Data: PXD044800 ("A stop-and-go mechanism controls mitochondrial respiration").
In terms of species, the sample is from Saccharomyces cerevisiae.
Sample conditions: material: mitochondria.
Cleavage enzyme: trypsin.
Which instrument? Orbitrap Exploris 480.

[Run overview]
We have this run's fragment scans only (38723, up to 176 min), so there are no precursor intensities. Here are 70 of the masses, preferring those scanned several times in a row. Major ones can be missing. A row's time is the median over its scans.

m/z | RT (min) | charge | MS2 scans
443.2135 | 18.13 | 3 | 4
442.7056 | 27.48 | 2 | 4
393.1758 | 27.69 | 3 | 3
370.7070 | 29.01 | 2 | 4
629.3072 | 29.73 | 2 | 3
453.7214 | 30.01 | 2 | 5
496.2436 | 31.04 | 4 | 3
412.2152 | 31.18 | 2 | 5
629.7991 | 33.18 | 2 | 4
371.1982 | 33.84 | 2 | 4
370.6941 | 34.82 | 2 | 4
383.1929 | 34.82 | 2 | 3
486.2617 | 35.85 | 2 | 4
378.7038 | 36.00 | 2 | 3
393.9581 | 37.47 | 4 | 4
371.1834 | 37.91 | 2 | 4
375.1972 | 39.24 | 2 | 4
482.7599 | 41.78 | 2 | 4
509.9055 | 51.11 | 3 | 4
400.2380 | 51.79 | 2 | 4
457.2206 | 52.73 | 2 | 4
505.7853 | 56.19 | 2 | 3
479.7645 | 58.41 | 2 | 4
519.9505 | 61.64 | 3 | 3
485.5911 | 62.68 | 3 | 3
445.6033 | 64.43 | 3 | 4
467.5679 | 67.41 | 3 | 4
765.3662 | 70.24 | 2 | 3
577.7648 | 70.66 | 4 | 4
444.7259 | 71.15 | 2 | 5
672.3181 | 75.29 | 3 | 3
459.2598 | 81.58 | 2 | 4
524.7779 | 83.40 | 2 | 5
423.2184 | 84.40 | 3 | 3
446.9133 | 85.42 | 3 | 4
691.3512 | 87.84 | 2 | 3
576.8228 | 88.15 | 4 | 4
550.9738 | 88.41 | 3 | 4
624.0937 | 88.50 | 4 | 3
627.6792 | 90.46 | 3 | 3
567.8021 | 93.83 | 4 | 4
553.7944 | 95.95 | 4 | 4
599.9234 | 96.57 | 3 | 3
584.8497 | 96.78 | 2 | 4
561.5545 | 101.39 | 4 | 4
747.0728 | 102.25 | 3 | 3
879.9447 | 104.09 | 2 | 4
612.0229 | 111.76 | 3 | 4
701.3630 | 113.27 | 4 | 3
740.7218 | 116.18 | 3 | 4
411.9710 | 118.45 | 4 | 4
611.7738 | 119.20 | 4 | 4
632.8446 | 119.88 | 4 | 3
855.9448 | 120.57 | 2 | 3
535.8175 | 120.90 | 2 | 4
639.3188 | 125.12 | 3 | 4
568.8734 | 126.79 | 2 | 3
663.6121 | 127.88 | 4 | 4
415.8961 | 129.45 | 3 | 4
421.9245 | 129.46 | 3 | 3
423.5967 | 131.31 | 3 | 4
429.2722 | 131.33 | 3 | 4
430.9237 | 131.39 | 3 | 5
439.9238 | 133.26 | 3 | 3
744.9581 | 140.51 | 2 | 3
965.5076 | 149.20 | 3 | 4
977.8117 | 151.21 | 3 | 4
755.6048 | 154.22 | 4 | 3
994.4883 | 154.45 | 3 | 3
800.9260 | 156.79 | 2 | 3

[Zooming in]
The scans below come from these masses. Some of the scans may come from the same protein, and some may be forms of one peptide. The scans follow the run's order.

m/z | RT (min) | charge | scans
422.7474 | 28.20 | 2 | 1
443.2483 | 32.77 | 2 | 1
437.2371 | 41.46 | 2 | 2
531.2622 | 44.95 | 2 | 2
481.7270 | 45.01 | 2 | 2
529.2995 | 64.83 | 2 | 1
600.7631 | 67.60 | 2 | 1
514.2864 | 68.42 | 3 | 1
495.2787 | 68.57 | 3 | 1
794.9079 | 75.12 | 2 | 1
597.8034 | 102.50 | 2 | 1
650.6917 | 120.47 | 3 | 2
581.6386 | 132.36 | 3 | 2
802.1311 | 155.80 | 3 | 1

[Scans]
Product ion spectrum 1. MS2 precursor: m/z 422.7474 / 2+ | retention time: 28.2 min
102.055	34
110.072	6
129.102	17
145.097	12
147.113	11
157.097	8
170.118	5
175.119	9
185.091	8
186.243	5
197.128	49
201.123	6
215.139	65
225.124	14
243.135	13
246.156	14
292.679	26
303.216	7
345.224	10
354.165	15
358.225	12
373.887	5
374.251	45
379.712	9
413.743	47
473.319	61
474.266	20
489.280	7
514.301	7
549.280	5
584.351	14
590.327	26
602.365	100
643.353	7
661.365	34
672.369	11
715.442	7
First choice: ELEVARK
Chance of being right: 99%
Protein: 4-hydroxybenzoate polyprenyltransferase, mitochondrial (COQ2, P32378)
Assigned peaks:
102.055 a(1)
129.102 y(1)-H2O
147.113 y(1)
215.139 a(2)
225.124 b(2)-H2O
243.135 b(2)
292.679 y(5)-H2O 2+
303.216 y(2)
354.165 b(3)-H2O
358.225 y(6) 2+
374.251 y(3)
413.743 precursor-H2O 2+
473.319 y(4)
584.351 y(5)-H2O
602.365 y(5)
715.442 y(6)

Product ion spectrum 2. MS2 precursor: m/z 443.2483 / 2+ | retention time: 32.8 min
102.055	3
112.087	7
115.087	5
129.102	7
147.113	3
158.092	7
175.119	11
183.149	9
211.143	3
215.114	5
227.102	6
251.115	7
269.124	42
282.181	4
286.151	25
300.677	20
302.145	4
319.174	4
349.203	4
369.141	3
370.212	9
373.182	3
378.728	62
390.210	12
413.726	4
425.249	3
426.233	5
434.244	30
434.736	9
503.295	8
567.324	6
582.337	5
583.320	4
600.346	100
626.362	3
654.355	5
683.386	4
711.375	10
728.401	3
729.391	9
First choice: ERPIASGR
Chance of being right: 99%
Protein: 4-hydroxybenzoate polyprenyltransferase, mitochondrial (COQ2, P32378)
Assigned peaks:
102.055 a(1)
112.087 imm(R-NH3)
158.092 y(1)-NH3
175.119 y(1)
183.149 PI-CO internal
211.143 PI internal
215.114 y(2)-NH3
269.124 b(2)-NH3
282.181 PIA internal
286.151 b(2)
300.677 y(6) 2+
302.145 y(3)-NH3
319.174 y(3)
370.212 y(7)-NH3 2+
373.182 y(4)-NH3
378.728 y(7) 2+
390.210 y(4)
426.233 PIASG internal
434.244 precursor-H2O 2+
434.736 precursor-NH3 2+
503.295 y(5)
567.324 b(5)
582.337 y(6)-H2O
583.320 y(6)-NH3
600.346 y(6)
626.362 a(6)
654.355 b(6)
683.386 a(7)
711.375 b(7)

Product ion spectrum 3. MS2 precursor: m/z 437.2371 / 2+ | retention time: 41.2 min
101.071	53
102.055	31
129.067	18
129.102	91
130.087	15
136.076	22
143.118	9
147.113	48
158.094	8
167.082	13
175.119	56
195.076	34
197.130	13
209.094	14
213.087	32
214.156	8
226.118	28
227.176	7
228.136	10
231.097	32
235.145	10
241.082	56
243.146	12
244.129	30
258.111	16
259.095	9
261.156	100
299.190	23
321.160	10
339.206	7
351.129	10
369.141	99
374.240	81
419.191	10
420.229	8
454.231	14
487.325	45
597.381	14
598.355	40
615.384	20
First choice: EEQILNK
Chance of being right: 99%
Protein: Succinate dehydrogenase [ubiquinone] cytochrome b subunit, mitochondrial (SDH3, P33421)
Assigned peaks:
101.071 imm(Q)
102.055 a(1)
129.102 y(1)-H2O
130.087 y(1)-NH3
147.113 y(1)
227.176 IL internal
228.136 LN internal
231.097 a(2)
241.082 b(2)-H2O
243.146 y(2)-H2O
244.129 y(2)-NH3
258.111 EQ internal
259.095 b(2)
261.156 y(2)
369.141 b(3)-H2O
374.240 y(3)
487.325 y(4)
598.355 y(5)-NH3
615.384 y(5)

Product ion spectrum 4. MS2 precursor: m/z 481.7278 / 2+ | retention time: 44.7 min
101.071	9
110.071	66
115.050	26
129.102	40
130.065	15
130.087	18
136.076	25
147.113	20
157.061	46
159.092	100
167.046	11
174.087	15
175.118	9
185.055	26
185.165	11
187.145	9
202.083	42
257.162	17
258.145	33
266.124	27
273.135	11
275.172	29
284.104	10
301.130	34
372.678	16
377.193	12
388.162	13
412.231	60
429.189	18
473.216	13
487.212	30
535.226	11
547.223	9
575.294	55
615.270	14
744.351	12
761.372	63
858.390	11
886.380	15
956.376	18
First choice: SNWYHQK
Chance of being right: 99%
Protein: Succinate dehydrogenase [ubiquinone] cytochrome b subunit, mitochondrial (SDH3, P33421)
Assigned peaks:
101.071 imm(Q)
110.071 imm(H)
129.102 y(1)-H2O
130.087 y(1)-NH3
136.076 imm(Y)
147.113 y(1)
159.092 imm(W)
174.087 a(2)
185.055 b(2)-NH3
202.083 b(2)
257.162 y(2)-H2O
258.145 y(2)-NH3
266.124 HQ internal
273.135 NW-CO internal
275.172 y(2)
301.130 NW internal
372.678 y(5)-NH3 2+
388.162 b(3)
412.231 y(3)
429.189 YHQ internal
473.216 precursor-NH3 2+
487.212 WYH internal
575.294 y(4)
615.270 WYHQ internal
744.351 y(5)-NH3
761.372 y(5)
858.390 y(6)-NH3

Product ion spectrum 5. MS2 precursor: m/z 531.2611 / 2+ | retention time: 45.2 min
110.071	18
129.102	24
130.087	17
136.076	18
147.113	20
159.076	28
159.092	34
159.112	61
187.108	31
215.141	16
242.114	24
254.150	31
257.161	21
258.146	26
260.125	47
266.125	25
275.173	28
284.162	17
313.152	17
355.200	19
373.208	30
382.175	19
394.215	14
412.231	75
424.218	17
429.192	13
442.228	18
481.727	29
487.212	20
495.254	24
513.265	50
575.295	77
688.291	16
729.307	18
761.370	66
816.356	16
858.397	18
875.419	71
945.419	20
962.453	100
Against scan 4, the neutral mass is about 99.07 Da heavier. Shared peaks include scan 4's y(1), y(2), y(3), y(4) and y(5).
First choice: VSNWYHQK
Chance of being right: 99%
Protein: Succinate dehydrogenase [ubiquinone] cytochrome b subunit, mitochondrial (SDH3, P33421)
Assigned peaks:
110.071 imm(H)
129.102 y(1)-H2O
130.087 y(1)-NH3
136.076 imm(Y)
147.113 y(1)
159.092 imm(W)
159.112 a(2)
187.108 b(2)
257.161 y(2)-H2O
258.146 y(2)-NH3
266.125 HQ internal
275.173 y(2)
412.231 y(3)
429.192 YHQ internal
481.727 y(7) 2+
487.212 WYH internal
575.295 y(4)
761.370 y(5)
858.397 y(6)-NH3
875.419 y(6)
945.419 y(7)-NH3
962.453 y(7)

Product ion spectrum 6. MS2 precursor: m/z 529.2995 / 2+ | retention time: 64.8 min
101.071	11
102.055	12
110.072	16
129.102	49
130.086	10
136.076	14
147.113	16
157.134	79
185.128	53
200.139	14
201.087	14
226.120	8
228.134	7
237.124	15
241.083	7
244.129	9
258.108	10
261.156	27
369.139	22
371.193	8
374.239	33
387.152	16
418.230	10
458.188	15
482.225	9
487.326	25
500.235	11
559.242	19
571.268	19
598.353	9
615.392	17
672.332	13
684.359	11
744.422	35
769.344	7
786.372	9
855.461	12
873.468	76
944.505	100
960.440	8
Against scan 3, this peptide measures about 184.12 Da heavier. The peaks in common include scan 3's y(1), y(2), y(3) and y(4).
First choice: IAEEQILNK
Chance of being right: 99%
Protein: Succinate dehydrogenase [ubiquinone] cytochrome b subunit, mitochondrial (SDH3, P33421)
Assigned peaks:
101.071 imm(Q)
102.055 imm(E)
129.102 y(1)-H2O
130.086 y(1)-NH3
147.113 y(1)
157.134 a(2)
185.128 b(2)
200.139 LN-CO internal
201.087 AE internal
228.134 LN internal
244.129 y(2)-NH3
258.108 EQ internal
261.156 y(2)
369.139 EEQ-H2O internal
371.193 EQI internal
374.239 y(3)
387.152 EEQ internal
458.188 AEEQ internal
487.326 y(4)
500.235 EEQI internal
571.268 b(5)
598.353 y(5)-NH3
684.359 b(6)
744.422 y(6)
855.461 y(7)-H2O
873.468 y(7)
944.505 y(8)

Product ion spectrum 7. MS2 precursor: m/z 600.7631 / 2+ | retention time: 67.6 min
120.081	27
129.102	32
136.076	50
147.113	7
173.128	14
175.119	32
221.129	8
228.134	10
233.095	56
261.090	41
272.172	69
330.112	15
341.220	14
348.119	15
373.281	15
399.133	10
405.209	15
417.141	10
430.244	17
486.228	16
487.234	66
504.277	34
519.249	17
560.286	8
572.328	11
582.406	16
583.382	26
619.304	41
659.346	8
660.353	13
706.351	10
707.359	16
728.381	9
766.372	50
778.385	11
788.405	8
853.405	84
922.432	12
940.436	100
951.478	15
First choice: M[+31.9898]PSSFDVTER
Chance of being right: 90%
Protein: Respiratory supercomplex factor 1, mitochondrial (RCF1, Q03713)
Assigned peaks:
120.081 imm(F)
175.119 y(1)
233.095 a(2)
261.090 b(2)
330.112 b(3)-H2O
348.119 b(3)
405.209 y(3)
417.141 b(4)-H2O
504.277 y(4)
519.249 y(9) 2+
619.304 y(5)
766.372 y(6)
853.405 y(7)
922.432 y(8)-H2O
940.436 y(8)

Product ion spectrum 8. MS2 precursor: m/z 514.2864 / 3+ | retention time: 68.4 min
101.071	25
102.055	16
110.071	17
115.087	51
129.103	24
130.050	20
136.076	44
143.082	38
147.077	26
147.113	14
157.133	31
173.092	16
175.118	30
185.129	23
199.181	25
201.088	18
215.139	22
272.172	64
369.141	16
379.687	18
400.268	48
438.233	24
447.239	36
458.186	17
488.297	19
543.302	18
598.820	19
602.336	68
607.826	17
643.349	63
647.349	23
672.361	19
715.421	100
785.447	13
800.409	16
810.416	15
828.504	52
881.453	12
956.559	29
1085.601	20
First choice: AAIAEEQILNK[+57.0215]QR
Chance of being right: 75%
Protein: Succinate dehydrogenase [ubiquinone] cytochrome b subunit, mitochondrial (SDH3, P33421), if the peptide is right
Assigned peaks:
101.071 imm(Q)
102.055 imm(E)
115.087 a(2)
143.082 b(2)
157.133 AI-CO internal
173.092 AE-CO internal
175.118 y(1)
185.129 AI internal
201.088 AE internal
438.233 b(5)-H2O
458.186 AEEQ internal
488.297 y(3)
543.302 y(8) 2+
598.820 y(9)-H2O 2+
602.336 y(4)
607.826 y(9) 2+
643.349 y(10) 2+
715.421 y(5)
828.504 y(6)
956.559 y(7)
1085.601 y(8)

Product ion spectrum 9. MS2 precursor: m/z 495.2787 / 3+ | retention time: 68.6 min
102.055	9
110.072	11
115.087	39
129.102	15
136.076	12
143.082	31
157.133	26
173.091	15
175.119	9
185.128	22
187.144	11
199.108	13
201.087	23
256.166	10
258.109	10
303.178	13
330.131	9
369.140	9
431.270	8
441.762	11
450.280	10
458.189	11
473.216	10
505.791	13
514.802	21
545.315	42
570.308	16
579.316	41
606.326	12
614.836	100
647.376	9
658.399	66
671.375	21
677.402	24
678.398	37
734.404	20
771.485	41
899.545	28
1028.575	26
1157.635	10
First choice: AAIAEEQILNKQR
Chance of being right: 99%
Protein: Succinate dehydrogenase [ubiquinone] cytochrome b subunit, mitochondrial (SDH3, P33421)
Assigned peaks:
102.055 imm(E)
115.087 a(2)
143.082 b(2)
157.133 AI-CO internal
173.091 AE-CO internal
175.119 y(1)
185.128 AI internal
201.087 AE internal
256.166 b(3)
258.109 EQ internal
303.178 y(2)
330.131 AEE internal
431.270 y(3)
441.762 y(7)-NH3 2+
450.280 y(7) 2+
458.189 AEEQ internal
505.791 y(8)-H2O 2+
514.802 y(8) 2+
545.315 y(4)
570.308 y(9)-H2O 2+
579.316 y(9) 2+
606.326 y(10)-NH3 2+
614.836 y(10) 2+
658.399 y(5)
671.375 y(11) 2+
771.485 y(6)
899.545 y(7)
1028.575 y(8)
1157.635 y(9)

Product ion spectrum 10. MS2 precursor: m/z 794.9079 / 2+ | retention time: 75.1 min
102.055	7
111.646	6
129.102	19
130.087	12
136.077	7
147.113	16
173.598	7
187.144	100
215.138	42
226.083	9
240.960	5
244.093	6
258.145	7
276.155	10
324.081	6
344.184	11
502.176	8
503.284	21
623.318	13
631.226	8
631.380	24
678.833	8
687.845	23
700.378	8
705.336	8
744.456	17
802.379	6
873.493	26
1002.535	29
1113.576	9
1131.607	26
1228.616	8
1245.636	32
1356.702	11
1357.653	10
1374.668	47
First choice: TLENEEEIKNLEK
Chance of being right: 99%
Protein: Respiratory supercomplex factor 1, mitochondrial (RCF1, Q03713)
Assigned peaks:
102.055 imm(E)
129.102 y(1)-H2O
130.087 y(1)-NH3
147.113 y(1)
187.144 a(2)
215.138 b(2)
226.083 EN-H2O internal
244.093 EN internal
258.145 y(2)-H2O
276.155 y(2)
344.184 b(3)
502.176 ENEE internal
503.284 y(4)
623.318 y(10) 2+
631.380 y(5)
678.833 y(11)-H2O 2+
687.845 y(11) 2+
744.456 y(6)
873.493 y(7)
1002.535 y(8)
1113.576 y(9)-H2O
1131.607 y(9)
1228.616 y(10)-NH3
1245.636 y(10)
1357.653 y(11)-NH3
1374.668 y(11)

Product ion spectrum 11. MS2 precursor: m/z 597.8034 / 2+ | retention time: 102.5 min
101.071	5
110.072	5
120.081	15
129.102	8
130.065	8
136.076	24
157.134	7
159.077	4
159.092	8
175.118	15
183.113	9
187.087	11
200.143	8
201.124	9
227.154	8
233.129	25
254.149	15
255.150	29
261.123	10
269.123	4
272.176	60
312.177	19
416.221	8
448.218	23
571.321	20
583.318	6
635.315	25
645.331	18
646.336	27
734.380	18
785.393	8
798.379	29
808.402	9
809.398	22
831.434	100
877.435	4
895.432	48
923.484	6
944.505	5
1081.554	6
First choice: WIPYAELM[+15.9949]R
Chance of being right: 99%
Protein: 4-hydroxybenzoate polyprenyltransferase, mitochondrial (COQ2, P32378)
Assigned peaks:
136.076 imm(Y)
159.092 imm(W)
175.118 y(1)
272.176 a(2)
416.221 y(7)-CH4SO 2+
448.218 y(7) 2+
571.321 y(5)-CH4SO
635.315 y(5)
734.380 y(6)-CH4SO
798.379 y(6)
831.434 y(7)-CH4SO
895.432 y(7)

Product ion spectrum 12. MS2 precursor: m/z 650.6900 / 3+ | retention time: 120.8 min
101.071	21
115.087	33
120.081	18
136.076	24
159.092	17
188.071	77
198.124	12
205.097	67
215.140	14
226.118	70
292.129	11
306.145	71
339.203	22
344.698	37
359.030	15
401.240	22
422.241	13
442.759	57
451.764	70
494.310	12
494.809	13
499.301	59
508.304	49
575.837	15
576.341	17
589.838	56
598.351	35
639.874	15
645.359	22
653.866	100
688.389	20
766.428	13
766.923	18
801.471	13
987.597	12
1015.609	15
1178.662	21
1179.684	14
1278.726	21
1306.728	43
First choice: RPISPHLTIYQPQLTW
Chance of being right: 99%
Protein: Succinate dehydrogenase [ubiquinone] cytochrome b subunit, mitochondrial (SDH3, P33421)
Assigned peaks:
101.071 imm(Q)
136.076 imm(Y)
159.092 imm(W)
198.124 QP-CO internal
205.097 y(1)
215.140 LT internal
226.118 QP internal
292.129 YQ internal
306.145 y(2)
339.203 PQL internal
344.698 b(6) 2+
401.240 b(7) 2+
442.759 b(8)-H2O 2+
451.764 b(8) 2+
499.301 b(9)-H2O 2+
508.304 b(9) 2+
589.838 b(10) 2+
645.359 b(11)-NH3 2+
653.866 b(11) 2+
688.389 b(6)
766.428 b(13) 2+
766.923 b(13) 2+ isotope
801.471 b(7)
1015.609 b(9)
1178.662 b(10)
1278.726 a(11)
1306.728 b(11)

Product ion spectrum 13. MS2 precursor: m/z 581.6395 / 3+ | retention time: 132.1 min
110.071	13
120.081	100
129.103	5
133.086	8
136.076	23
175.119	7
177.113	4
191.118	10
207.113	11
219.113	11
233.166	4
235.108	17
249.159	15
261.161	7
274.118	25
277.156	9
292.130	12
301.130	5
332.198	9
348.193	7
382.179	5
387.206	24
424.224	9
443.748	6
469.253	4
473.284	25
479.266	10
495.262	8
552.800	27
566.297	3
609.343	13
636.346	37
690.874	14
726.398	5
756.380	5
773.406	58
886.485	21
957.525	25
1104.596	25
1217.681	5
First choice: GSFAYLFAIHYGGAIR
Chance of being right: 99%
Protein: Succinate dehydrogenase [ubiquinone] cytochrome b subunit, mitochondrial (SDH3, P33421)
Assigned peaks:
110.071 imm(H)
120.081 imm(F)
136.076 imm(Y)
175.119 y(1)
191.118 FA-CO internal
207.113 SF-CO internal
219.113 FA internal
233.166 LF-CO internal
235.108 SF internal
249.159 YL-CO internal
261.161 LF internal
274.118 b(3)-H2O
277.156 YL internal
292.130 b(3)
301.130 HY internal
332.198 LFA internal
348.193 AYL internal
382.179 FAY internal
387.206 y(7) 2+
424.224 YLF internal
443.748 y(8) 2+
469.253 FAIH internal
473.284 y(5)
479.266 y(9) 2+
495.262 FAYL internal
552.800 y(10) 2+
609.343 y(11) 2+
636.346 y(6)
690.874 y(12) 2+
726.398 y(13) 2+
756.380 y(7)-NH3
773.406 y(7)
886.485 y(8)
957.525 y(9)
1104.596 y(10)
1217.681 y(11)

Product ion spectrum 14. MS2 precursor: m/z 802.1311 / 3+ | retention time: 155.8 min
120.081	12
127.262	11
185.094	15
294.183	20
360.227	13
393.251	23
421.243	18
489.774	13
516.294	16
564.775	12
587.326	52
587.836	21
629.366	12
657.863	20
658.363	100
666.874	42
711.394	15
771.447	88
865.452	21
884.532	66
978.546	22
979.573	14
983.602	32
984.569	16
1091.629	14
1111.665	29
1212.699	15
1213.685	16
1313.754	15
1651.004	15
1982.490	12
First choice: QPLVPIGC[+57.0215]LLTTGAVILAAQNVR
Chance of being right: 99%
Protein: Respiratory supercomplex factor 1, mitochondrial (RCF1, Q03713)
Assigned peaks:
421.243 b(4)-NH3
516.294 y(4)
587.326 y(5)
658.363 y(6)
771.447 y(7)
865.452 b(8)
884.532 y(8)
978.546 b(9)
983.602 y(9)
1091.629 b(10)
1111.665 y(11)
1212.699 y(12)
1313.754 y(13)

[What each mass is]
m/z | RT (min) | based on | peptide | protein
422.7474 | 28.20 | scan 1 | ELEVARK | COQ2
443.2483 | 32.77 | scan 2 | ERPIASGR | COQ2
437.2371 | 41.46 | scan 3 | EEQILNK | SDH3
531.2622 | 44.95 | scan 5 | VSNWYHQK | SDH3
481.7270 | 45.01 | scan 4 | SNWYHQK | SDH3
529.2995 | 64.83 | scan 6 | IAEEQILNK | SDH3
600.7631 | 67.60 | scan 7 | M[+31.9898]PSSFDVTER | RCF1
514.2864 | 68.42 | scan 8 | AAIAEEQILNK[+57.0215]QR (uncertain) | SDH3, if the peptide is right
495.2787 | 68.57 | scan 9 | AAIAEEQILNKQR | SDH3
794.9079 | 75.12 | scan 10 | TLENEEEIKNLEK | RCF1
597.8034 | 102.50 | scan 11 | WIPYAELM[+15.9949]R | COQ2
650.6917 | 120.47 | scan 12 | RPISPHLTIYQPQLTW | SDH3
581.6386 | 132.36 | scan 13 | GSFAYLFAIHYGGAIR | SDH3
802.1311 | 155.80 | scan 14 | QPLVPIGC[+57.0215]LLTTGAVILAAQNVR | RCF1

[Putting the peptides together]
- Scans 1, 2 and 11: 3 peptides of 4-hydroxybenzoate polyprenyltransferase, mitochondrial (COQ2, P32378). These scans cover residues 57-63, 80-88 and 158-165 of its 372 residues.
- Scans 3, 4, 5, 6, 9, 12 and 13: 7 peptides of Succinate dehydrogenase [ubiquinone] cytochrome b subunit, mitochondrial (SDH3, P33421). These scans cover residues 60-72, 75-90, 129-136 and 147-162 of its 198 residues. Scan 8 may belong here too.
- Scans 7, 10 and 14: 3 peptides of Respiratory supercomplex factor 1, mitochondrial (RCF1, Q03713). These scans cover residues 4-13, 31-53 and 135-147 of its 159 residues.